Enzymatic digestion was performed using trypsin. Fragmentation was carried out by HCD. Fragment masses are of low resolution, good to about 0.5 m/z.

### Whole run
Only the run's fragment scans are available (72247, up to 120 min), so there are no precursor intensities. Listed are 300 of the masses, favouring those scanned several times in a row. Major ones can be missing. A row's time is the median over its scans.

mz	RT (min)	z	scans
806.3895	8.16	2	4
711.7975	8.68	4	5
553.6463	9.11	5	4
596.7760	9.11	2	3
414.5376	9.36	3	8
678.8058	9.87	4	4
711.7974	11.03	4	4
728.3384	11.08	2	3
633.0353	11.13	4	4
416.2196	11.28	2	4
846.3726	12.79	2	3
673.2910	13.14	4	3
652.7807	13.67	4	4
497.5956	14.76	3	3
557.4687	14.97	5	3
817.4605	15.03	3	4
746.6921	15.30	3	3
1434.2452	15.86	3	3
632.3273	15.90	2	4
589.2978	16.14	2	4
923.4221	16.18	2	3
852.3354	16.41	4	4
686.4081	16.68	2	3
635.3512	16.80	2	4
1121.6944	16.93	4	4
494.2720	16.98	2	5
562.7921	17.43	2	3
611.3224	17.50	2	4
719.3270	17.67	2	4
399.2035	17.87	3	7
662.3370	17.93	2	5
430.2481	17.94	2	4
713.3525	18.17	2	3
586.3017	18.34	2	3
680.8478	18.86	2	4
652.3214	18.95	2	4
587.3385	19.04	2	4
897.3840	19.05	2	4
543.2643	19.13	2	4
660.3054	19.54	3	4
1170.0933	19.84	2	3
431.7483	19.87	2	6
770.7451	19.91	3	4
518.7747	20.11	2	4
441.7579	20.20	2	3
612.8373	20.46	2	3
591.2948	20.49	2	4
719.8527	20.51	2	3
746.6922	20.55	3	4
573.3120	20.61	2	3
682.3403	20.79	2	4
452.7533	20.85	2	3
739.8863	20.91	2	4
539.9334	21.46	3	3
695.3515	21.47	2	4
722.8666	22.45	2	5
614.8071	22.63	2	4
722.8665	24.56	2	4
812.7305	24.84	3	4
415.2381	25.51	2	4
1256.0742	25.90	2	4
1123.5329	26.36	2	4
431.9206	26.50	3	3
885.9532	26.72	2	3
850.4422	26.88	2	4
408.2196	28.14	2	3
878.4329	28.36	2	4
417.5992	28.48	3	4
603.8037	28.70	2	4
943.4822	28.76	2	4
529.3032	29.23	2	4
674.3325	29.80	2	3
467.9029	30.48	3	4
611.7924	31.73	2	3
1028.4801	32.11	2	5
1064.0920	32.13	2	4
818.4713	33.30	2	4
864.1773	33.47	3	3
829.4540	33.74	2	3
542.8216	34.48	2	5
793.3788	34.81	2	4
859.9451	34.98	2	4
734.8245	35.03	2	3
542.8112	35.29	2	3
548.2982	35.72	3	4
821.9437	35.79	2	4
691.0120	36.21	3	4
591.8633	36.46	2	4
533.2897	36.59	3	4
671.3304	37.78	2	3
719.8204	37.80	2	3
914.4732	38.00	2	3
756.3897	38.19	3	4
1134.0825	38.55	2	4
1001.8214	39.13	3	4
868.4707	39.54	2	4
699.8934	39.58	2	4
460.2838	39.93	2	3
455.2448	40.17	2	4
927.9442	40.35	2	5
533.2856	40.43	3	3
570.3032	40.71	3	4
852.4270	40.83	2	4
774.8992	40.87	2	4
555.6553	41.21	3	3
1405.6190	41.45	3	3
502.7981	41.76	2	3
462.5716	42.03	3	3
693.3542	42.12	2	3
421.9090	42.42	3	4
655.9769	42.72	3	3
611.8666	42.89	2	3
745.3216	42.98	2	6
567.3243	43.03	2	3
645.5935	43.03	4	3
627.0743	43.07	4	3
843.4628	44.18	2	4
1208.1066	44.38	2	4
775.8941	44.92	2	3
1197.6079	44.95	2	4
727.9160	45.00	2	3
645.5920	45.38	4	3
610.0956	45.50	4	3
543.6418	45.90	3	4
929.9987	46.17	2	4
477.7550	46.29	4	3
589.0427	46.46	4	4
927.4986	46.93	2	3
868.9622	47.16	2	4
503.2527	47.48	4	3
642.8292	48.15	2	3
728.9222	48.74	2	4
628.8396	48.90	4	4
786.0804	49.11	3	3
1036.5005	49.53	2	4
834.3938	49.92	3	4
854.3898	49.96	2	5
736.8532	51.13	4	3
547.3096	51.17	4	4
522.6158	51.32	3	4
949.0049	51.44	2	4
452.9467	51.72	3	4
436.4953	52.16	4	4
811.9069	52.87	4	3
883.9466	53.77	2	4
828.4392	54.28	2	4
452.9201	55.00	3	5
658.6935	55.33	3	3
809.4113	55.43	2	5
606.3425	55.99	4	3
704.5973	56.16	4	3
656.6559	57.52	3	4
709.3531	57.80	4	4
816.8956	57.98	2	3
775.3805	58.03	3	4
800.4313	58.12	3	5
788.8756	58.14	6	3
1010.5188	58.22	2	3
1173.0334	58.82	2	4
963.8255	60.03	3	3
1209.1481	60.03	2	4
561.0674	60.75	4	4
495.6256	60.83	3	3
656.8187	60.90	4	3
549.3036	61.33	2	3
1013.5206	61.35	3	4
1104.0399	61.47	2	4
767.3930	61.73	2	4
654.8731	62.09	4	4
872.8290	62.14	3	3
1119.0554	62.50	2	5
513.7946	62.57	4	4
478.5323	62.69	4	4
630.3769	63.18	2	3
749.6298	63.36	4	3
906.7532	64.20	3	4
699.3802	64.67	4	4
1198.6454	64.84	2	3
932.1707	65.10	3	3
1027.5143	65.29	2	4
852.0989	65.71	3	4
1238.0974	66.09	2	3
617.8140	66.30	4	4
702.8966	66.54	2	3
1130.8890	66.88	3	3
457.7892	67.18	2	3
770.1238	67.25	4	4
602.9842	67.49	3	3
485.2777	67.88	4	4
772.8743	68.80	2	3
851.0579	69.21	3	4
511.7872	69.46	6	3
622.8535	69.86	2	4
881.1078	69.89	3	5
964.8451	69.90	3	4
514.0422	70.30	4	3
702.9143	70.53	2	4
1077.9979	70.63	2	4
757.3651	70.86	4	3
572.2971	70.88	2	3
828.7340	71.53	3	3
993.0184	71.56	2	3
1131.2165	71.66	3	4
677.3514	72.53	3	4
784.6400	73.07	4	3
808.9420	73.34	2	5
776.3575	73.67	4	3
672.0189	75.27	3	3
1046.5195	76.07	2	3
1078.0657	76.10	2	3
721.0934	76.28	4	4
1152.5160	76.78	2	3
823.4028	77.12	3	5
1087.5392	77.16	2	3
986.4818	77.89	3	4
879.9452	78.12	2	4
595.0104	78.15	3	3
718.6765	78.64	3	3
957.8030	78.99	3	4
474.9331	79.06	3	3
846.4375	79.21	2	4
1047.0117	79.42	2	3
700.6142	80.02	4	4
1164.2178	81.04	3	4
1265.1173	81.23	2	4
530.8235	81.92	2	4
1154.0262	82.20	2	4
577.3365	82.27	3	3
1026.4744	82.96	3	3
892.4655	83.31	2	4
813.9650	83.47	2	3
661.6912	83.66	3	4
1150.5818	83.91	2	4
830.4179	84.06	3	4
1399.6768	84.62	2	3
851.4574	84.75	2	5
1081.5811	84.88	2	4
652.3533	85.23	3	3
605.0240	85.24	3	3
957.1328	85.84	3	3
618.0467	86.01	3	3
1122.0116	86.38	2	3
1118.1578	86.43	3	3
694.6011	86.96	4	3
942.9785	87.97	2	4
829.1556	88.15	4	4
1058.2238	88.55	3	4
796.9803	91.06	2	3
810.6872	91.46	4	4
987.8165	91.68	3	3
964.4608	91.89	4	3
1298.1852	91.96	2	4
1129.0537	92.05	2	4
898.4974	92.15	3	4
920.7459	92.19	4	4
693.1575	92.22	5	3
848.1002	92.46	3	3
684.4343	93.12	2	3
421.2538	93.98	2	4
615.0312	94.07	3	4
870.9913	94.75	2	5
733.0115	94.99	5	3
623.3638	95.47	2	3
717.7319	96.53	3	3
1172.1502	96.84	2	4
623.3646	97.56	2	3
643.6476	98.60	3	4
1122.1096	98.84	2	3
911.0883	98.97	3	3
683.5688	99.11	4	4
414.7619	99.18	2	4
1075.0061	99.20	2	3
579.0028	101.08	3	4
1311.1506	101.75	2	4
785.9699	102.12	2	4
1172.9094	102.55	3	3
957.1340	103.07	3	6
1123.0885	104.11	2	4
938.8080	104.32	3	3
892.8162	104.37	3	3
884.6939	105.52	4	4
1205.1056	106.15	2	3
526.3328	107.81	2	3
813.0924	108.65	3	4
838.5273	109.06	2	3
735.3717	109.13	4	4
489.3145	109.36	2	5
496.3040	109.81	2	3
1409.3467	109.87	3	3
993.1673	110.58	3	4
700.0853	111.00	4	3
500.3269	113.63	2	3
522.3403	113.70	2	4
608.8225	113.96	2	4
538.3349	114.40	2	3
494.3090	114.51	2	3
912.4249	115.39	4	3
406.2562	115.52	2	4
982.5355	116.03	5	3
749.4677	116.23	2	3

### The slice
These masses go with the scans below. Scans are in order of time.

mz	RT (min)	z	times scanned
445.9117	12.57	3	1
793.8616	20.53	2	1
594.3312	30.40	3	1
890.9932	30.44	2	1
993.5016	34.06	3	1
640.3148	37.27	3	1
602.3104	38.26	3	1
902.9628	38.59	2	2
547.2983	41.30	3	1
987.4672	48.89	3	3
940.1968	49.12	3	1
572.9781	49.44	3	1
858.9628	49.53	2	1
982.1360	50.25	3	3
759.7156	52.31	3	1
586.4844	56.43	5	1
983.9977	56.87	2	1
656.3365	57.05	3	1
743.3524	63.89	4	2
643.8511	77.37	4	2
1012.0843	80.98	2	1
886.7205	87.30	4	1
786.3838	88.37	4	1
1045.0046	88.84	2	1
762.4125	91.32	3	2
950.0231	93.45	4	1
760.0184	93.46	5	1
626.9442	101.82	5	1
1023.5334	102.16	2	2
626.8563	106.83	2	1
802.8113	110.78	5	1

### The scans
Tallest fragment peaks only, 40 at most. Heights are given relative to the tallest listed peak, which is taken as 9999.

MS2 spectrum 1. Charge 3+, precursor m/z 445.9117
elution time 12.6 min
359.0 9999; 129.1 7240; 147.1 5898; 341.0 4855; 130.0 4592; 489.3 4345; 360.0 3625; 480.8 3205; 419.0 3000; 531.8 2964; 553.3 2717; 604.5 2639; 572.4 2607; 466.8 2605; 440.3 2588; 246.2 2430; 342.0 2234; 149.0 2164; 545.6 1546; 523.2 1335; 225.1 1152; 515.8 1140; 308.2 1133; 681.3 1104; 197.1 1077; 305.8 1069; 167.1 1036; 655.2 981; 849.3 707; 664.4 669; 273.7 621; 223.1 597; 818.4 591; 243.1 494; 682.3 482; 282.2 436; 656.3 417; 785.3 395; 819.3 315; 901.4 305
Proposed sequence: KLEM[Oxidation]HQGHLVK [99%]
Peak annotations: 129.1 is y_1-H2O; 147.1 is y_1; 225.1 is b_2-NH3; 246.2 is y_2; 273.7 is y_7+++; 341.0 is y_6++; 489.3 is b_8++; 545.6 is b_9++; 553.3 is y_5; 604.5 is y_10++; 655.2 is b_5; 656.3 is b_5 M+1; 664.4 is y_6-NH3; 681.3 is y_6; 682.3 is y_6 M+1; 818.4 is y_7; 819.3 is y_7 M+1

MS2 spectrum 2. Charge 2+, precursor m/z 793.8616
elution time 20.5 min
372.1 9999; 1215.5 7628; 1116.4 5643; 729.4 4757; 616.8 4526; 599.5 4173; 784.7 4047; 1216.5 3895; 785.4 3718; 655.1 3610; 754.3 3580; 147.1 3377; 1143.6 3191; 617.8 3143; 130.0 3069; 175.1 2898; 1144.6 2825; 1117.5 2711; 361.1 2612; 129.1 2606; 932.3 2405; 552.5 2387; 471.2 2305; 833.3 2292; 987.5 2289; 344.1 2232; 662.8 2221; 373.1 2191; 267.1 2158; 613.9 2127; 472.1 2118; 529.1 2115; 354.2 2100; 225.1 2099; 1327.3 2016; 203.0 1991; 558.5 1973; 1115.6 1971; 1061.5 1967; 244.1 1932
Proposed sequence: TTGEHEVSFQVHSE [99%]
Peak annotations: 175.1 is a_2; 203.0 is b_2; 354.2 is y_3-H2O; 361.1 is a_4; 372.1 is y_3; 373.1 is y_3 M+1; 471.2 is y_4; 655.1 is b_6; 754.3 is b_7; 784.7 is parent-H2O++; 833.3 is y_7; 932.3 is y_8; 1061.5 is y_9; 1116.4 is b_10; 1117.5 is b_10 M+1; 1215.5 is b_11; 1216.5 is b_11 M+1

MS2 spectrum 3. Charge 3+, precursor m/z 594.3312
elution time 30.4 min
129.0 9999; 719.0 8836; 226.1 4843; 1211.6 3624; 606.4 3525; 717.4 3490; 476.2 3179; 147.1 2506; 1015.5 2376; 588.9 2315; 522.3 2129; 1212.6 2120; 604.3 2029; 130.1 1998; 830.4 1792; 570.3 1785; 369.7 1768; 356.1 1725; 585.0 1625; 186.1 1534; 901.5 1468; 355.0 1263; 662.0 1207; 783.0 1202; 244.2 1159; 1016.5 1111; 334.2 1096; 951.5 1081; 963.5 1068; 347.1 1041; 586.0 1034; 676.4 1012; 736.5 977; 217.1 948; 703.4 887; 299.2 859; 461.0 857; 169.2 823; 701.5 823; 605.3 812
Proposed sequence: TDKPQPVNALLKEAEK [99%]
Peak annotations: 129.0 is y_1-H2O; 147.1 is y_1; 217.1 is b_2; 334.2 is b_6++; 347.1 is y_3; 476.2 is y_4; 522.3 is y_14+++; 570.3 is b_5; 604.3 is y_5; 605.3 is y_5 M+1; 606.4 is y_11++; 717.4 is y_6; 719.0 is y_13++; 783.0 is y_14++; 830.4 is y_7; 901.5 is y_8; 951.5 is b_9; 1015.5 is y_9; 1016.5 is y_9 M+1; 1211.6 is y_11; 1212.6 is y_11 M+1

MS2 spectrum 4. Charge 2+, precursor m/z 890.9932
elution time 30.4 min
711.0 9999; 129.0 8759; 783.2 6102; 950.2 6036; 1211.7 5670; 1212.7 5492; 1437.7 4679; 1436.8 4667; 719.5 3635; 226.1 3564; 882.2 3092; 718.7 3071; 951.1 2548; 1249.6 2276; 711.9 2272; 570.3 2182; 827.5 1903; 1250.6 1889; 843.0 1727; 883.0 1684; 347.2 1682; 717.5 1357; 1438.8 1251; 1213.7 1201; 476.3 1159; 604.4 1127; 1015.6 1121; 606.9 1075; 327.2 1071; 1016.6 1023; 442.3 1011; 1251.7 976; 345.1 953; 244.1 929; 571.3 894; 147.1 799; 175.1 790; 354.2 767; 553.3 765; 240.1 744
The same neutral mass as scan 3, in a different charge state and at about the same time. Shared peaks include that scan's y_3, y_4, y_5, y_6, y_9, y_11, y_13++ and y_14++.
Proposed sequence: TDKPQPVNALLKEAEK [99%]
Peak annotations: 129.0 is y_1-H2O; 147.1 is y_1; 327.2 is b_3-H2O; 345.1 is b_3; 347.2 is y_3; 442.3 is b_4 or y_8-H2O++; 476.3 is y_4; 553.3 is b_5-NH3; 570.3 is b_5; 571.3 is b_5 M+1; 604.4 is y_5; 717.5 is y_6; 718.7 is y_13++; 783.2 is y_14++; 882.2 is parent-H2O++; 1015.6 is y_9; 1211.7 is y_11; 1436.8 is y_13; 1437.7 is y_13 M+1

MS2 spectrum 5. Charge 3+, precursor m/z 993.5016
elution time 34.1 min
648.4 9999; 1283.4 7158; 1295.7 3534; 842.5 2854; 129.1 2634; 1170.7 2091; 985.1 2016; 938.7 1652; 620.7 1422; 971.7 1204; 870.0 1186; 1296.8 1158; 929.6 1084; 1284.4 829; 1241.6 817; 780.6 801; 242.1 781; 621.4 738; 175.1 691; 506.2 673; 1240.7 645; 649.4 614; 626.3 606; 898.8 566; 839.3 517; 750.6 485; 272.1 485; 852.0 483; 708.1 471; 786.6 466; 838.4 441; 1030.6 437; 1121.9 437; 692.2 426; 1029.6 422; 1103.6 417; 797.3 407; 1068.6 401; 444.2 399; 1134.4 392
Proposed sequence: unknown

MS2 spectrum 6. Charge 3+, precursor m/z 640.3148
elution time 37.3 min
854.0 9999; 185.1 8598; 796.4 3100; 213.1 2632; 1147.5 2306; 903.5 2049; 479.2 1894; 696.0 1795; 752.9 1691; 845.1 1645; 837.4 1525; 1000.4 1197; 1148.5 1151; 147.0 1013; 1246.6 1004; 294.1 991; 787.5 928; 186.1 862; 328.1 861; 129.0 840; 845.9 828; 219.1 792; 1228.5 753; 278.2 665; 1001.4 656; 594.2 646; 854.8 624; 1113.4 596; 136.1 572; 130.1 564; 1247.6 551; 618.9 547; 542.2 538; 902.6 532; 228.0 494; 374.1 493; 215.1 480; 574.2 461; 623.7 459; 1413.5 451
Proposed sequence: LVDSNGSVFYSRN[Deamidated]GQFK [98%]
Peak annotations: 129.0 is y_1-H2O; 136.1 is Y immonium; 147.0 is y_1; 185.1 is a_2; 213.1 is b_2; 294.1 is y_2; 328.1 is b_3; 479.2 is y_4; 542.2 is b_10++; 574.2 is y_9++; 594.2 is y_5; 623.7 is y_10++; 696.0 is y_12++; 752.9 is y_13++; 787.5 is y_14-H2O++; 796.4 is y_14++; 837.4 is y_7; 845.1 is y_15-H2O++; 854.0 is y_15++; 903.5 is y_16++; 1000.4 is y_8; 1001.4 is y_8 M+1; 1147.5 is y_9; 1148.5 is y_9 M+1; 1228.5 is y_10-H2O; 1246.6 is y_10; 1247.6 is y_10 M+1

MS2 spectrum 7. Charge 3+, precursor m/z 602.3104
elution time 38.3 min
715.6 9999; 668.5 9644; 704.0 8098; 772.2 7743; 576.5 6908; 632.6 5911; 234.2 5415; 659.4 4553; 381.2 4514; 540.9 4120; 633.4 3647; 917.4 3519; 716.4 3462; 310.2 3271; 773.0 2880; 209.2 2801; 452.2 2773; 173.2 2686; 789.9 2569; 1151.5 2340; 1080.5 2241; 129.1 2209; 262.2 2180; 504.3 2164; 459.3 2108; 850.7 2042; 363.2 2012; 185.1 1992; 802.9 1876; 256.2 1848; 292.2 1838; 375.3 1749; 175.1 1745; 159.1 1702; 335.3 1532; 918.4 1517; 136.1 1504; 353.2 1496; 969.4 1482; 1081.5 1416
Proposed sequence: EPTAAALAYGLDKGTGNR [99%]
Peak annotations: 136.1 is Y immonium; 175.1 is y_1; 209.2 is b_2-H2O; 310.2 is b_3-H2O; 363.2 is b_8++; 381.2 is b_4-H2O; 452.2 is b_5-H2O; 459.3 is y_9++; 504.3 is y_5; 540.9 is y_10++; 576.5 is y_11++; 632.6 is y_12++; 668.5 is y_13++; 704.0 is y_14++; 789.9 is y_16++; 917.4 is y_9; 918.4 is y_9 M+1; 1080.5 is y_10; 1081.5 is y_10 M+1; 1151.5 is y_11

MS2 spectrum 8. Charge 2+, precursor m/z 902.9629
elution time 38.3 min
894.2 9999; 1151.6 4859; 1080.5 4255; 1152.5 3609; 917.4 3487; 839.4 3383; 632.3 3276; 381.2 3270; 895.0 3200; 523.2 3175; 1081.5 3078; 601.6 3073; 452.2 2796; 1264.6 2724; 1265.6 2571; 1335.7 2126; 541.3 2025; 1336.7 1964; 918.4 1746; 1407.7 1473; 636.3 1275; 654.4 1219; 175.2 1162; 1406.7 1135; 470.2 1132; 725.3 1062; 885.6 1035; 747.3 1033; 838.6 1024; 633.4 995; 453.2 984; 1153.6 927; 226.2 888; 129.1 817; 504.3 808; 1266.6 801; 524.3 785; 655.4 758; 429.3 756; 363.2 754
The same neutral mass as scan 7, in a different charge state and at about the same time. Recurring here: scan 7's y_1, y_5, y_9, y_10 and y_11.
Proposed sequence: EPTAAALAYGLDKGTGNR [99%]
Peak annotations: 175.2 is y_1; 381.2 is b_4-H2O; 429.3 is y_4-H2O; 452.2 is b_5-H2O; 453.2 is b_5-H2O M+1; 470.2 is b_5; 504.3 is y_5; 523.2 is b_6-H2O; 541.3 is b_6; 632.3 is y_6; 633.4 is y_6 M+1; 636.3 is b_7-H2O; 654.4 is b_7; 725.3 is b_8; 747.3 is y_7; 838.6 is y_17++; 894.2 is parent-H2O++; 917.4 is y_9; 918.4 is y_9 M+1; 1080.5 is y_10; 1081.5 is y_10 M+1; 1151.6 is y_11; 1152.5 is y_11 M+1; 1264.6 is y_12; 1265.6 is y_12 M+1; 1335.7 is y_13; 1336.7 is y_13 M+1; 1406.7 is y_14

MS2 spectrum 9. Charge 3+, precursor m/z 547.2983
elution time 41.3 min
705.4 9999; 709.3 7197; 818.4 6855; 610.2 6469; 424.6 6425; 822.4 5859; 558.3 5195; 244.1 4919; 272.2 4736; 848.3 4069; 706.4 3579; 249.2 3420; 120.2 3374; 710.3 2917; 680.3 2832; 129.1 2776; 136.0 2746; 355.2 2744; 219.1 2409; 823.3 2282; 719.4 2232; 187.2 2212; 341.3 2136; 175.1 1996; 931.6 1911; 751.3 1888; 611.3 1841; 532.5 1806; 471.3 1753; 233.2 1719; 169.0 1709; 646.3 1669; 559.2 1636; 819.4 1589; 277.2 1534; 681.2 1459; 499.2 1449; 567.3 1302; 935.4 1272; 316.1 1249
Proposed sequence: AAHSNEVLIFSVQPK [99%]
Peak annotations: 120.2 is F immonium; 129.1 is y_1-H2O; 244.1 is y_2; 355.2 is b_7++ or y_3-NH3; 471.3 is y_4; 558.3 is y_5; 559.2 is y_5 M+1; 610.2 is b_6; 611.3 is b_6 M+1; 705.4 is y_6; 706.4 is y_6 M+1; 709.3 is b_7; 710.3 is b_7 M+1; 818.4 is y_7; 819.4 is y_7 M+1; 822.4 is b_8; 823.3 is b_8 M+1; 931.6 is y_8; 935.4 is b_9

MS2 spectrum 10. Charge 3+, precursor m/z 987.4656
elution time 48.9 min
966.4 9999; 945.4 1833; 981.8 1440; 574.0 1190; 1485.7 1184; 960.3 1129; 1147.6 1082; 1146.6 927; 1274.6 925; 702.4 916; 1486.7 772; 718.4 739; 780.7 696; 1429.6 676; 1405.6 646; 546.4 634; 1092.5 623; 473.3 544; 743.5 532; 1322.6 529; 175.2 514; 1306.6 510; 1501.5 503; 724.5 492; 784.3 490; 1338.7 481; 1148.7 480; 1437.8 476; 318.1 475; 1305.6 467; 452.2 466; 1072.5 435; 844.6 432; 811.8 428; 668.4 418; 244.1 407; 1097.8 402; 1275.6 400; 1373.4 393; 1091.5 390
Proposed sequence: M[Oxidation]RHYEIVFM[Oxidation]VHPDQSEQVPGMIER [85%]
Peak annotations: 175.2 is y_1; 473.3 is b_7++; 702.4 is y_6; 784.3 is y_7-NH3; 811.8 is y_14++; 844.6 is b_13++; 945.4 is b_7; 981.8 is parent-H2O+++; 1092.5 is b_8; 1338.7 is b_10; 1485.7 is y_13; 1486.7 is y_13 M+1

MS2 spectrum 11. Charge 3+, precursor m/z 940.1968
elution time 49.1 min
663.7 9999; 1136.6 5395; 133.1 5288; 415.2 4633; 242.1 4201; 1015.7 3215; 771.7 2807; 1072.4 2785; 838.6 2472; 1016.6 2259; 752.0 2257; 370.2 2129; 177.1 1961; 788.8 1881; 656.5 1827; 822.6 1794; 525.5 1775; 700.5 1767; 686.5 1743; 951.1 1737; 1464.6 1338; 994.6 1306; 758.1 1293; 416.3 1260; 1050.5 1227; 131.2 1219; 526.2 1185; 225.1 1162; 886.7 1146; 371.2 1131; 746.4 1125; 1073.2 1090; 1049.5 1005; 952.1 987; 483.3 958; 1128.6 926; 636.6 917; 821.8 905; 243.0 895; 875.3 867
Proposed sequence: unidentified

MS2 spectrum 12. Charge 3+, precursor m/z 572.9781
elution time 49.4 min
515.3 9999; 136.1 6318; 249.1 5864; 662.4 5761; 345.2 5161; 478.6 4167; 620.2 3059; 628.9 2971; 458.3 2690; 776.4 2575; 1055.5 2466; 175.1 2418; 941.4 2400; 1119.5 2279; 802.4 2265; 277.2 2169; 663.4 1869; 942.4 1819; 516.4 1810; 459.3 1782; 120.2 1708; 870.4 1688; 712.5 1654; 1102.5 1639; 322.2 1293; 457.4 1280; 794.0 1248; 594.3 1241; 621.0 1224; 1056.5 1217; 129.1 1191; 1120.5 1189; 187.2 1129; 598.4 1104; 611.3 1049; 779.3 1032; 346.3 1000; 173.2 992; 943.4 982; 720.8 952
Proposed sequence: LYAIHGTNANFGIGLR [99%]
Peak annotations: 136.1 is Y immonium; 173.2 is y_3++; 175.1 is y_1; 249.1 is a_2; 277.2 is b_2; 345.2 is y_3; 457.4 is y_13+++; 458.3 is y_4; 515.3 is y_5; 516.4 is y_5 M+1; 598.4 is b_5; 620.2 is y_12-H2O++ or y_12-NH3++; 628.9 is y_12++; 662.4 is y_6; 663.4 is y_6 M+1; 720.8 is y_14++; 776.4 is y_7; 802.4 is y_15++; 870.4 is b_8; 941.4 is b_9; 942.4 is b_9 M+1; 1055.5 is b_10; 1056.5 is b_10 M+1; 1102.5 is y_11-NH3; 1119.5 is y_11; 1120.5 is y_11 M+1

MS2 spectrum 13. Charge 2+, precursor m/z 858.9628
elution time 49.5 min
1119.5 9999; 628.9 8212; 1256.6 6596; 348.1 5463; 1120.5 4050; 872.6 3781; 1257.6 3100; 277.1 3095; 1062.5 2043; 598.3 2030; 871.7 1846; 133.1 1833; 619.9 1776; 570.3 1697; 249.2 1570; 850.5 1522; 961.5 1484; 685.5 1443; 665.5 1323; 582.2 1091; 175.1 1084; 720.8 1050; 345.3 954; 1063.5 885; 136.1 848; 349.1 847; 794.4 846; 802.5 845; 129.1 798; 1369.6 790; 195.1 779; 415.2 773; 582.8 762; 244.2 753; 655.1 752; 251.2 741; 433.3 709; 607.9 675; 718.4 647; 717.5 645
The same neutral mass as scan 12, in a different charge state and at about the same time. Shared peaks include that scan's b_2, b_5, y_1, y_3, y_11, y_12++, y_14++ and y_15++.
Proposed sequence: LYAIHGTNANFGIGLR [99%]
Peak annotations: 136.1 is Y immonium; 175.1 is y_1; 249.2 is a_2; 277.1 is b_2; 345.3 is y_3; 348.1 is b_3; 433.3 is a_4; 570.3 is a_5; 598.3 is b_5; 619.9 is y_12-H2O++; 628.9 is y_12++; 655.1 is b_6; 685.5 is y_13++; 720.8 is y_14++; 802.5 is y_15++; 961.5 is y_9; 1062.5 is y_10; 1063.5 is y_10 M+1; 1119.5 is y_11; 1120.5 is y_11 M+1; 1256.6 is y_12; 1257.6 is y_12 M+1; 1369.6 is y_13

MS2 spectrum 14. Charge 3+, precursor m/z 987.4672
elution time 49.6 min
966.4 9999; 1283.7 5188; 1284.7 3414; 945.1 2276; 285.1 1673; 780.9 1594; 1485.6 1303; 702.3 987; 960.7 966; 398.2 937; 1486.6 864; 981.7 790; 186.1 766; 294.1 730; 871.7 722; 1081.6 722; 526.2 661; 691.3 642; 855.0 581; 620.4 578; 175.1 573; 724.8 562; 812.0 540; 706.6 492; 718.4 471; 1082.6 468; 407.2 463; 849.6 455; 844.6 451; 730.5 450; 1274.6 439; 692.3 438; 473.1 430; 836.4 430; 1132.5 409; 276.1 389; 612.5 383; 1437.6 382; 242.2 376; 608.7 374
The same precursor as scan 10. Shared peaks include that scan's b_7, b_7++, b_13++, y_1, y_6, y_13 and y_14++.
Proposed sequence: M[Oxidation]RHYEIVFM[Oxidation]VHPDQSEQVPGMIER [85%]
Peak annotations: 175.1 is y_1; 276.1 is a_2; 473.1 is b_7++; 620.4 is b_9++; 702.3 is y_6; 812.0 is y_14++; 844.6 is b_13++; 945.1 is b_7; 981.7 is parent-H2O+++; 1485.6 is y_13; 1486.6 is y_13 M+1

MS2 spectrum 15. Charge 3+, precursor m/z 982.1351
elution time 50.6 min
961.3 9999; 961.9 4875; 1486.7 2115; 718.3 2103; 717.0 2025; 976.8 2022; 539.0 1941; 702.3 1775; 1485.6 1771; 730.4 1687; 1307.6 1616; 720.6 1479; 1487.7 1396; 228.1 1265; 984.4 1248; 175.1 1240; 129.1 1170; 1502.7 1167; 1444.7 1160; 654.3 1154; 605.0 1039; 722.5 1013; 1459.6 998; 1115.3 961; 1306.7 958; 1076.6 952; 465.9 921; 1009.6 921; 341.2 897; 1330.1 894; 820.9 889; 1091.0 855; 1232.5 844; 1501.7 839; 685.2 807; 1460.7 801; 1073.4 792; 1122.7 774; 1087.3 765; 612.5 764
Against scan 10, the neutral mass is about 15.99 Da lighter. Shared peaks include that scan's y_1, y_6 and y_13. Moved by the same mass: scan 10's b_8 to 1076.6.
Proposed sequence: MRHYEIVFM[Oxidation]VHPDQSEQVPGMIER [80%]; else MRHYEIVFMVHPDQSEQVPGM[Oxidation]IER [5%]
The peaks do not settle the modification site.
Peak annotations, assuming the first: 175.1 is y_1; 539.0 is b_8++; 612.5 is b_9++; 685.2 is y_6-NH3; 702.3 is y_6; 730.4 is b_11++; 1076.6 is b_8; 1459.6 is b_11; 1460.7 is b_11 M+1; 1485.6 is y_13

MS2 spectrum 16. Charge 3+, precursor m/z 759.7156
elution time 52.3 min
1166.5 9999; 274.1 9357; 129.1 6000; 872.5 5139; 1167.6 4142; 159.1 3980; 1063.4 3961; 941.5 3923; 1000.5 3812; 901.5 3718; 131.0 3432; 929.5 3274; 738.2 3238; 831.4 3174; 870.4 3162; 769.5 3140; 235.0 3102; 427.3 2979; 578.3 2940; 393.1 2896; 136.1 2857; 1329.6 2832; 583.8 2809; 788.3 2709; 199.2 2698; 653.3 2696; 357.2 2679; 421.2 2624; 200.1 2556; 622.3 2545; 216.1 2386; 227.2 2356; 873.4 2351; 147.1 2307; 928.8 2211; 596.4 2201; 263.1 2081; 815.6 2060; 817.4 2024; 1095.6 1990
Proposed sequence: SADFLNTAKYPQATFTSTSVK [99%]
Peak annotations: 129.1 is y_1-H2O; 131.0 is a_2; 136.1 is Y immonium; 147.1 is y_1; 159.1 is b_2; 274.1 is b_3; 393.1 is a_4; 421.2 is b_4; 583.8 is y_11++; 622.3 is y_6; 769.5 is y_7; 815.6 is y_15++; 870.4 is y_8; 872.5 is y_16++; 929.5 is y_17++; 941.5 is y_9; 1095.6 is y_20++; 1166.5 is y_11; 1167.6 is y_11 M+1; 1329.6 is y_12

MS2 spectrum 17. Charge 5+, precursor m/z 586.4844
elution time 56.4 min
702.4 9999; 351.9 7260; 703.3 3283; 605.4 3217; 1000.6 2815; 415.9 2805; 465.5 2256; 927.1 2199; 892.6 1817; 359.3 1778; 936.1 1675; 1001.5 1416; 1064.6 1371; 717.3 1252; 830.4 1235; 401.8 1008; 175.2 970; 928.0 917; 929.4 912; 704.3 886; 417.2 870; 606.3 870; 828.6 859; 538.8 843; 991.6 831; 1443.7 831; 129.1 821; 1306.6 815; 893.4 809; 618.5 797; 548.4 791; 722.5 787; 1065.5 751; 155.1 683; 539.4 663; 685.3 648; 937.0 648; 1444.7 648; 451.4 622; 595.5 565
Relative to scan 10, this peptide measures about 31.99 Da lighter. The peaks in common include that scan's y_1 and y_6. Shifted by that mass, divided by the ion's charge: scan 10's b_10 to 1306.6, b_13++ to 828.6.
Proposed sequence: MRHYEIVFMVHPDQSEQVPGMIER [99%]
Peak annotations: 175.2 is y_1; 351.9 is y_6++; 359.3 is b_5++; 415.9 is b_6++; 417.2 is y_3; 465.5 is b_7++ or y_8++; 538.8 is b_8++; 548.4 is y_4; 605.4 is y_5; 606.3 is y_5 M+1; 685.3 is y_6-NH3; 702.4 is y_6; 703.3 is y_6 M+1; 717.3 is b_5; 722.5 is b_11++; 828.6 is b_13++; 830.4 is b_6; 892.6 is b_14++; 927.1 is y_16++ or b_15-H2O++; 929.4 is y_8 or b_7; 936.1 is b_15++; 991.6 is b_16-H2O++ or y_17-H2O++; 1000.6 is y_17++ or b_16++; 1064.6 is b_17++; 1306.6 is b_10; 1443.7 is b_11; 1444.7 is b_11 M+1

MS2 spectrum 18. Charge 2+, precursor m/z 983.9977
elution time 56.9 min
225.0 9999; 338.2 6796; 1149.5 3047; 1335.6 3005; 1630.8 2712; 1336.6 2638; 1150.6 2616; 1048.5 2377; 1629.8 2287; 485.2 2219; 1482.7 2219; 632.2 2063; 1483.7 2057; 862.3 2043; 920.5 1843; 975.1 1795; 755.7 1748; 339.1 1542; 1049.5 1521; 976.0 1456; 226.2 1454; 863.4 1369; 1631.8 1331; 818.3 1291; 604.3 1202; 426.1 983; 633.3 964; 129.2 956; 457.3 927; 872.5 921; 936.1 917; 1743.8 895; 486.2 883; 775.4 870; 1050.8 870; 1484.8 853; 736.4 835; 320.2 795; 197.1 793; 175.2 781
Proposed sequence: SHIFFWTWSGNSLTRK [99%]
Peak annotations: 197.1 is a_2; 225.0 is b_2; 320.2 is b_3-H2O; 338.2 is b_3; 457.3 is a_4; 485.2 is b_4; 486.2 is b_4 M+1; 604.3 is y_5; 632.2 is b_5; 633.3 is b_5 M+1; 775.4 is y_7; 818.3 is b_6; 862.3 is y_8; 863.4 is y_8 M+1; 975.1 is parent-H2O++; 1048.5 is y_9; 1049.5 is y_9 M+1; 1149.5 is y_10; 1150.6 is y_10 M+1; 1335.6 is y_11; 1336.6 is y_11 M+1; 1482.7 is y_12; 1483.7 is y_12 M+1; 1629.8 is y_13; 1630.8 is y_13 M+1

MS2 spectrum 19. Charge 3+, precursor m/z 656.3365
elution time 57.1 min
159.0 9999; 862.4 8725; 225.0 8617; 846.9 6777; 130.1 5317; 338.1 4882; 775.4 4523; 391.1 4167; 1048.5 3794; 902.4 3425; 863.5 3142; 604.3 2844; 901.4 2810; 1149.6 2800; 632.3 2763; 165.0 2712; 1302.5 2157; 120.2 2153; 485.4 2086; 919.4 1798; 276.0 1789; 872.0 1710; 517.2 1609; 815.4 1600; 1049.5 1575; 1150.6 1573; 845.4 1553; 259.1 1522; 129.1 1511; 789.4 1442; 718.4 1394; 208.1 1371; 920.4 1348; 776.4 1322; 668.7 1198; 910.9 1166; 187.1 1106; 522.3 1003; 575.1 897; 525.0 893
Same neutral mass as scan 18, at another charge and at about the same time. The peaks in common include scan 18's b_2, b_3, b_5, y_5, y_7, y_8, y_9 and y_10.
Proposed sequence: SHIFFWTWSGNSLTRK [99%]
Peak annotations: 120.2 is F immonium; 129.1 is y_1-H2O; 159.0 is W immonium; 225.0 is b_2; 259.1 is y_4++; 338.1 is b_3; 517.2 is y_4; 525.0 is y_9++; 575.1 is y_10++; 604.3 is y_5; 632.3 is b_5; 668.7 is y_11++; 718.4 is y_6; 775.4 is y_7; 776.4 is y_7 M+1; 815.4 is y_13++; 845.4 is y_8-NH3; 862.4 is y_8; 863.5 is y_8 M+1; 872.0 is y_14++; 901.4 is b_7-H2O; 910.9 is b_15++; 919.4 is b_7; 920.4 is b_7 M+1; 1048.5 is y_9; 1049.5 is y_9 M+1; 1149.6 is y_10; 1150.6 is y_10 M+1

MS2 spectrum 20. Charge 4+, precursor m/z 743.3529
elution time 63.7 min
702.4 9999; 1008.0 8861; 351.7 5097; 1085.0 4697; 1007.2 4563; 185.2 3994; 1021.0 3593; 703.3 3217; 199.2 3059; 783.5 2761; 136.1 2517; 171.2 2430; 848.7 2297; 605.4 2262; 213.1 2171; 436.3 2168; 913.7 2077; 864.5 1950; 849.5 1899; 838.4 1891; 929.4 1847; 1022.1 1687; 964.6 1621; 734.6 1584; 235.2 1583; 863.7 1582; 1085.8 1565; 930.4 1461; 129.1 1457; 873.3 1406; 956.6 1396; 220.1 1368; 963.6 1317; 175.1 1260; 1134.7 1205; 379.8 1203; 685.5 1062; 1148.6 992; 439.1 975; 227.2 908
Compared with scan 17, the neutral mass is about 42.00 Da heavier. The peaks in common include scan 17's y_1, y_5, y_6 and y_6++. Shifted by that mass, divided by the ion's charge: that scan's b_14++ to 913.7.
Proposed sequence: [Acetyl]-MRHYEIVFMVHPDQSEQVPGMIER [90%]
Peak annotations: 136.1 is Y immonium; 175.1 is y_1; 351.7 is y_6++; 605.4 is y_5; 702.4 is y_6; 703.3 is y_6 M+1; 734.6 is y_13-H2O++ or b_11-H2O++; 913.7 is b_14++; 929.4 is y_8

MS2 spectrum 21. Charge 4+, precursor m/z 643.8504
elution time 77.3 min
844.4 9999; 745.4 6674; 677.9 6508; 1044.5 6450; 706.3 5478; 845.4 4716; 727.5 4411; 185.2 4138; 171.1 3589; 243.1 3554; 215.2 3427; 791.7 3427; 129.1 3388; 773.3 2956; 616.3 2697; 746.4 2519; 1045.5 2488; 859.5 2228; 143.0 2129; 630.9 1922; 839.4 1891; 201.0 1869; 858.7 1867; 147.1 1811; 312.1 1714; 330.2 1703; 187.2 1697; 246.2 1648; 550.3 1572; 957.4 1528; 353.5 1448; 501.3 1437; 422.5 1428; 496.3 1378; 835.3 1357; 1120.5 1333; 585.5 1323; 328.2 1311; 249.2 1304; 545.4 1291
Proposed sequence: LNGHPAAGVAVMLAPGANALDTATLVK [35%]
Peak annotations: 129.1 is y_1-H2O; 147.1 is y_1; 246.2 is y_2; 501.3 is b_5-H2O; 616.3 is b_13++

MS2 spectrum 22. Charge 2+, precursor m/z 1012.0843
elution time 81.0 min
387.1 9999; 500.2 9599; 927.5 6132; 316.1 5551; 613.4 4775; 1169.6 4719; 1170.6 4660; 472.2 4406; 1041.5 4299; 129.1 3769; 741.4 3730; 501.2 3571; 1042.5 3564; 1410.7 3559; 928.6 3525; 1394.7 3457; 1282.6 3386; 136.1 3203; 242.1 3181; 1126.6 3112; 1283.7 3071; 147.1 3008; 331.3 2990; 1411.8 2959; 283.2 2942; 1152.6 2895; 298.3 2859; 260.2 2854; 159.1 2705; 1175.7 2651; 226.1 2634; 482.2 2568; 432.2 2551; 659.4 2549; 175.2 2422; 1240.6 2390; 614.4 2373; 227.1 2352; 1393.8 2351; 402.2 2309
Proposed sequence: SDIALIQIQNPK[Carbamyl]NLTAIK [90%]
Peak annotations: 129.1 is y_1-H2O; 147.1 is y_1; 175.2 is a_2; 242.1 is y_2-H2O; 260.2 is y_2; 316.1 is b_3; 331.3 is y_3; 387.1 is b_4; 432.2 is y_4; 472.2 is a_5; 482.2 is b_5-H2O; 500.2 is b_5; 501.2 is b_5 M+1; 613.4 is b_6; 614.4 is b_6 M+1; 659.4 is y_6; 741.4 is b_7; 927.5 is y_8; 928.6 is y_8 M+1; 1041.5 is y_9; 1042.5 is y_9 M+1; 1152.6 is y_10-NH3; 1169.6 is y_10; 1175.7 is b_11-H2O; 1282.6 is y_11; 1283.7 is y_11 M+1; 1393.8 is y_12-NH3; 1410.7 is y_12; 1411.8 is y_12 M+1

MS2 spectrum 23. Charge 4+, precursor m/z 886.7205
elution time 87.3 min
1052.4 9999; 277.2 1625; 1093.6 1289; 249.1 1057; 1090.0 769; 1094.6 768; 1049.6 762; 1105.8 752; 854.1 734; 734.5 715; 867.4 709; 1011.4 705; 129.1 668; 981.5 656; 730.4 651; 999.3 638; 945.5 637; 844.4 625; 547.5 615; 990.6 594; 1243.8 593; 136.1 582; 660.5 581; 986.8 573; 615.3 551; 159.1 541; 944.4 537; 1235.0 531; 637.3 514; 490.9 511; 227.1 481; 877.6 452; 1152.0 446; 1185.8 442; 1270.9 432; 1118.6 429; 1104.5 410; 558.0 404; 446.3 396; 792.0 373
Proposed sequence: EFIPVQGVYAAGRLDRDSEGLLVLTNN[Deamidated]GALQAR [85%]
Peak annotations: 136.1 is Y immonium; 249.1 is a_2; 277.2 is b_2; 615.3 is y_6; 730.4 is y_7; 844.4 is y_8; 877.6 is y_17-H2O++; 945.5 is y_9; 1052.4 is b_19++ or y_30+++; 1104.5 is b_10; 1243.8 is b_23++

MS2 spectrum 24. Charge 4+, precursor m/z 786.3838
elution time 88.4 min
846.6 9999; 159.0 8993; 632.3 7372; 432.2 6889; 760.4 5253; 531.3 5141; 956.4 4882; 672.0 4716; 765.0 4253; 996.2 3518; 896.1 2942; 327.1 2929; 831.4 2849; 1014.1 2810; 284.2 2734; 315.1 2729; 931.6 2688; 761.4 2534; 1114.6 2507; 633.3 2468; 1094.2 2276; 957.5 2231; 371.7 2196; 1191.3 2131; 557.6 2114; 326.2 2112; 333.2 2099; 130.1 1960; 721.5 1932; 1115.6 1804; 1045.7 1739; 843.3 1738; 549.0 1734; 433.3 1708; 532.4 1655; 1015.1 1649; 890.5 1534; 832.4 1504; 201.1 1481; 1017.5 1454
Proposed sequence: GTWQSGFFDHGSFKEIMAPWAQTVVTGR selected as M+2 [90%]
Peak annotations: 315.1 is y_3-H2O; 327.1 is b_3-H2O; 333.2 is y_3; 432.2 is y_4; 433.3 is y_4 M+1; 531.3 is y_5; 532.4 is y_5 M+1; 632.3 is y_6; 633.3 is y_6 M+1; 760.4 is y_7; 761.4 is y_7 M+1; 831.4 is y_8; 832.4 is y_8 M+1; 1014.1 is b_18++; 1017.5 is y_9; 1114.6 is y_10; 1191.3 is b_21++

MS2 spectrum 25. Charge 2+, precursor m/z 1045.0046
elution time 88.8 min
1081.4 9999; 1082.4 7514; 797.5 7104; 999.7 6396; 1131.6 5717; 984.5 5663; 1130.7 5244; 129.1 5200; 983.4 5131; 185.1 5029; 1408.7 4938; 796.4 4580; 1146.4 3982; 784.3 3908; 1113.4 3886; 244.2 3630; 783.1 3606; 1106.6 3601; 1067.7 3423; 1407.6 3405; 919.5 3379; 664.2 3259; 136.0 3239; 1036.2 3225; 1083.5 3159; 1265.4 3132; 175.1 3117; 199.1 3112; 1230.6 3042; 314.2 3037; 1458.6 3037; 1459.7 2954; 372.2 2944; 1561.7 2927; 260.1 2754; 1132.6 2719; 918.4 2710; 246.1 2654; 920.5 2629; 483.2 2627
Proposed sequence: not identified

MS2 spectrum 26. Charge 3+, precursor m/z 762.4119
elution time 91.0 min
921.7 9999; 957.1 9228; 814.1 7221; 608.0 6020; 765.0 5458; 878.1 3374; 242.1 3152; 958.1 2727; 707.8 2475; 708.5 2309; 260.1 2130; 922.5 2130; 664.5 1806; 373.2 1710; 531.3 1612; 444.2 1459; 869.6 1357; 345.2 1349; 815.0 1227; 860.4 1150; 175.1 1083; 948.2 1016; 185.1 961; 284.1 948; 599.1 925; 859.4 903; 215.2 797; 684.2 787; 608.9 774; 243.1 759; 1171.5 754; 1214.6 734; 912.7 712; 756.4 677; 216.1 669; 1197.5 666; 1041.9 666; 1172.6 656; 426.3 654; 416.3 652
Proposed sequence: N[Deamidated]SGLASQVISLPPFQVDLSRR [75%]; else N[Deamidated]SGLASQVISIPPFQVDLSRR [20%]
I/L variants: identical fragment masses.
Peak annotations, assuming the first: 175.1 is y_1; 185.1 is b_2-H2O; 242.1 is b_3-H2O; 260.1 is b_3; 345.2 is a_4; 373.2 is b_4; 416.3 is a_5; 426.3 is b_5-H2O; 444.2 is b_5; 531.3 is y_4; 608.0 is y_10++; 664.5 is y_11++; 707.8 is y_12++; 814.1 is y_14++; 878.1 is y_15++ or b_17++; 912.7 is y_16-H2O++; 921.7 is y_16++; 948.2 is y_17-H2O++; 957.1 is y_17++; 1197.5 is y_10-NH3; 1214.6 is y_10

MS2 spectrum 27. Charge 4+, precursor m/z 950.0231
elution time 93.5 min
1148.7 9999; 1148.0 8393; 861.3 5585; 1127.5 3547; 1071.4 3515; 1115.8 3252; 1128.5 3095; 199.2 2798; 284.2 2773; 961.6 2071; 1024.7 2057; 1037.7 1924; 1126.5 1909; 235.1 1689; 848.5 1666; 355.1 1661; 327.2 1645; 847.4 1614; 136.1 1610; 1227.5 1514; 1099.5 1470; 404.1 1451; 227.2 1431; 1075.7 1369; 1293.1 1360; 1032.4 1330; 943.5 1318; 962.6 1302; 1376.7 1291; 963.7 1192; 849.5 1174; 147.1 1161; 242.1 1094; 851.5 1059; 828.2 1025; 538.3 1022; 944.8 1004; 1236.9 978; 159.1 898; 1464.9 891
Proposed sequence: LIGAPPGYVGFDQGGLLTDAVIKHPHAVLLLDEIEK selected as M+1 [90%]
Peak annotations: 136.1 is Y immonium; 147.1 is y_1; 199.2 is a_2; 227.2 is b_2; 284.2 is b_3; 327.2 is a_4; 355.1 is b_4; 1071.4 is y_19++ or y_9; 1115.8 is y_31+++; 1127.5 is y_20++; 1148.0 is y_32+++; 1376.7 is y_12; 1464.9 is y_27++

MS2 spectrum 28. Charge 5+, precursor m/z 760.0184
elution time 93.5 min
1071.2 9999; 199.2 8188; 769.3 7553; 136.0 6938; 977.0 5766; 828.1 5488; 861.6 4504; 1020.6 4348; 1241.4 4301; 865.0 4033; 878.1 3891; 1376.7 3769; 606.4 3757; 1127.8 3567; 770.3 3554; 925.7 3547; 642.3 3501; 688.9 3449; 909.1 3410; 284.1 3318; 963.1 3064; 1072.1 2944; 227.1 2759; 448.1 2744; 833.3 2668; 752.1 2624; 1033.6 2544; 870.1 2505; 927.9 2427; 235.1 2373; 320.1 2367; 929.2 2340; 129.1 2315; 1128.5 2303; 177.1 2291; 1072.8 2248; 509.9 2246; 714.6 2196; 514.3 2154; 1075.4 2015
Proposed sequence: LIGAPPGYVGFDQGGLLTDAVIKHPHAVLLLDEIEK [90%]
Peak annotations: 129.1 is y_1-H2O; 136.0 is Y immonium; 199.2 is a_2; 227.1 is b_2; 284.1 is b_3; 606.4 is b_7; 688.9 is y_12++; 714.6 is y_19+++; 752.1 is y_20+++; 769.3 is b_8; 770.3 is b_8 M+1; 828.1 is y_23+++; 870.1 is b_18-H2O++; 878.1 is y_15++; 909.1 is y_25+++ or b_27+++; 925.7 is b_10; 963.1 is b_20-H2O++ or y_17++; 977.0 is y_27+++; 1020.6 is y_18++; 1071.2 is y_19++; 1127.8 is y_20++; 1241.4 is y_23++; 1376.7 is y_12

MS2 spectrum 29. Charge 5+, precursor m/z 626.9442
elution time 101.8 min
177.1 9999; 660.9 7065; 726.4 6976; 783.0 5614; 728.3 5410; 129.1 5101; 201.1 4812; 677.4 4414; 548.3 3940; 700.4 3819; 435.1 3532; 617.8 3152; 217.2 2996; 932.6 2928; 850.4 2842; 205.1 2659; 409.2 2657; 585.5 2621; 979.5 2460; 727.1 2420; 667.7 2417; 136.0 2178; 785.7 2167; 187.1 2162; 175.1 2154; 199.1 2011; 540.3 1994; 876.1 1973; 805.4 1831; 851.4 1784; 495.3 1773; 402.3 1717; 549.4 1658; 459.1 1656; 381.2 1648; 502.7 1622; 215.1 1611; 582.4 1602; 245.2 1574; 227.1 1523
Proposed sequence: GFQSEVKQLLHLMIHSLYSNKEIFLR [99%]
Peak annotations: 136.0 is Y immonium; 175.1 is y_1; 177.1 is a_2; 187.1 is b_2-H2O; 205.1 is b_2; 435.1 is y_3; 548.3 is y_4; 549.4 is y_4 M+1; 585.5 is y_9++; 667.7 is y_16+++; 677.4 is y_5; 785.7 is y_19+++; 805.4 is y_6; 876.1 is y_14++; 932.6 is y_15++

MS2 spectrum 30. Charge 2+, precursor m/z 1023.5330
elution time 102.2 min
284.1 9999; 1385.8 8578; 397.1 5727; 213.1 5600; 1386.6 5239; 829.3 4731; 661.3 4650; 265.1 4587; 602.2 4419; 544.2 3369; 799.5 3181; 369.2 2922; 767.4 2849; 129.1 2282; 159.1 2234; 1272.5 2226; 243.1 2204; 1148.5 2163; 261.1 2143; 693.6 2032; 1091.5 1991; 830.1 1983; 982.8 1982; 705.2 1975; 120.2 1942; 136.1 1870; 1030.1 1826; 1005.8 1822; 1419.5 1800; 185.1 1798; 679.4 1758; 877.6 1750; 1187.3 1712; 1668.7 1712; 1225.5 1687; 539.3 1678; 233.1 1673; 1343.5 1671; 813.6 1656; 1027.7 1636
Proposed sequence: LENSLGGIKDMGGLPDALFV [90%]
Peak annotations: 243.1 is b_2; 265.1 is y_2; 539.3 is b_5-H2O; 661.3 is y_6; 679.4 is y_13-H2O++; 693.6 is b_14++; 767.4 is b_8-NH3; 799.5 is b_16++; 1272.5 is b_13; 1385.8 is b_14; 1386.6 is b_14 M+1; 1668.7 is b_17

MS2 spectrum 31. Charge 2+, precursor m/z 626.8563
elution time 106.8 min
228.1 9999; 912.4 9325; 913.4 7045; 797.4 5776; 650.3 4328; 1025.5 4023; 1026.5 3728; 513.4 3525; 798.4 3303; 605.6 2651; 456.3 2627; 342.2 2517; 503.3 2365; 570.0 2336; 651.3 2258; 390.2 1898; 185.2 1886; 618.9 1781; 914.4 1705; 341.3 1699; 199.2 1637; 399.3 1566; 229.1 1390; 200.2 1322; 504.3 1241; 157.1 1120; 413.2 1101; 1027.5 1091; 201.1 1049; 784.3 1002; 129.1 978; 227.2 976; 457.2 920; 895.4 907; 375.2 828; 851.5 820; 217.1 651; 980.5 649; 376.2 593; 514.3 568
Proposed sequence: [Carbamyl]-ALLDFFLSRK [85%]
Peak annotations: 129.1 is y_1-H2O; 228.1 is b_2; 341.3 is b_3; 390.2 is y_3; 399.3 is y_6++; 456.3 is b_4; 457.2 is b_4 M+1; 503.3 is y_4; 513.4 is y_8++; 570.0 is y_9++; 650.3 is y_5; 651.3 is y_5 M+1; 797.4 is y_6; 798.4 is y_6 M+1; 895.4 is y_7-NH3; 912.4 is y_7; 1025.5 is y_8

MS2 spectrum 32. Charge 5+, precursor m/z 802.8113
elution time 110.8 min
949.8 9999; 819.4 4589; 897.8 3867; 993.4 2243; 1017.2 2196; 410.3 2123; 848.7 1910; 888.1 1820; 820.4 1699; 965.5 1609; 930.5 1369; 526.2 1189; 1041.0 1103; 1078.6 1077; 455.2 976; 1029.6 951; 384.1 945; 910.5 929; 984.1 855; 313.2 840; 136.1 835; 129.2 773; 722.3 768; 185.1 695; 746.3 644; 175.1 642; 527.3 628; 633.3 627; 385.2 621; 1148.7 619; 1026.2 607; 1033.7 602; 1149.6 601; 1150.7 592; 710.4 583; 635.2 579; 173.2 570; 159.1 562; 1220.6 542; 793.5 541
Proposed sequence: IIGREIIDSRGNPTVEAEVHLEGGFVGMAAAPSGASTGSR selected as M+1 [90%]
Peak annotations: 175.1 is y_1; 410.3 is y_9++; 635.2 is y_7; 722.3 is y_8; 819.4 is y_9; 820.4 is y_9 M+1; 848.7 is b_24+++; 897.8 is b_25+++; 910.5 is b_8; 930.5 is b_26+++; 949.8 is b_27+++; 993.4 is b_28+++; 1017.2 is b_29+++; 1220.6 is y_14

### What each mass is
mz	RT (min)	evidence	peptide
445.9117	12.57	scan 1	KLEM[Oxidation]HQGHLVK
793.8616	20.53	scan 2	TTGEHEVSFQVHSE
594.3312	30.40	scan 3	TDKPQPVNALLKEAEK
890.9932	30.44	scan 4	TDKPQPVNALLKEAEK
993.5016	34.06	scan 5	unknown
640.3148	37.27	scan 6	LVDSNGSVFYSRN[Deamidated]GQFK
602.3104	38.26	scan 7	EPTAAALAYGLDKGTGNR
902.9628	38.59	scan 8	EPTAAALAYGLDKGTGNR
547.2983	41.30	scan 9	AAHSNEVLIFSVQPK
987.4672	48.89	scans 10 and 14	M[Oxidation]RHYEIVFM[Oxidation]VHPDQSEQVPGMIER
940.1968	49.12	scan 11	unknown
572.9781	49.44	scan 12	LYAIHGTNANFGIGLR
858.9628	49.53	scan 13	LYAIHGTNANFGIGLR
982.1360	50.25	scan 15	MRHYEIVFM[Oxidation]VHPDQSEQVPGMIER (site uncertain)
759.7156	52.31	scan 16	SADFLNTAKYPQATFTSTSVK
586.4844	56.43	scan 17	MRHYEIVFMVHPDQSEQVPGMIER
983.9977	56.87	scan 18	SHIFFWTWSGNSLTRK
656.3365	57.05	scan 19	SHIFFWTWSGNSLTRK
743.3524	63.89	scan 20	[Acetyl]-MRHYEIVFMVHPDQSEQVPGMIER
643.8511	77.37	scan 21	LNGHPAAGVAVMLAPGANALDTATLVK (only a guess)
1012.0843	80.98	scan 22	SDIALIQIQNPK[Carbamyl]NLTAIK
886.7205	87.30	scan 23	EFIPVQGVYAAGRLDRDSEGLLVLTNN[Deamidated]GALQAR
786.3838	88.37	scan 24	GTWQSGFFDHGSFKEIMAPWAQTVVTGR selected as M+2
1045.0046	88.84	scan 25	unknown
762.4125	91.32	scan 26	N[Deamidated]SGLASQVISLPPFQVDLSRR (I or L uncertain)
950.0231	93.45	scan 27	LIGAPPGYVGFDQGGLLTDAVIKHPHAVLLLDEIEK selected as M+1
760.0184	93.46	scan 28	LIGAPPGYVGFDQGGLLTDAVIKHPHAVLLLDEIEK
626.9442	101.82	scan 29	GFQSEVKQLLHLMIHSLYSNKEIFLR
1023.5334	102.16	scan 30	LENSLGGIKDMGGLPDALFV
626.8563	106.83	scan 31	[Carbamyl]-ALLDFFLSRK
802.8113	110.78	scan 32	IIGREIIDSRGNPTVEAEVHLEGGFVGMAAAPSGASTGSR selected as M+1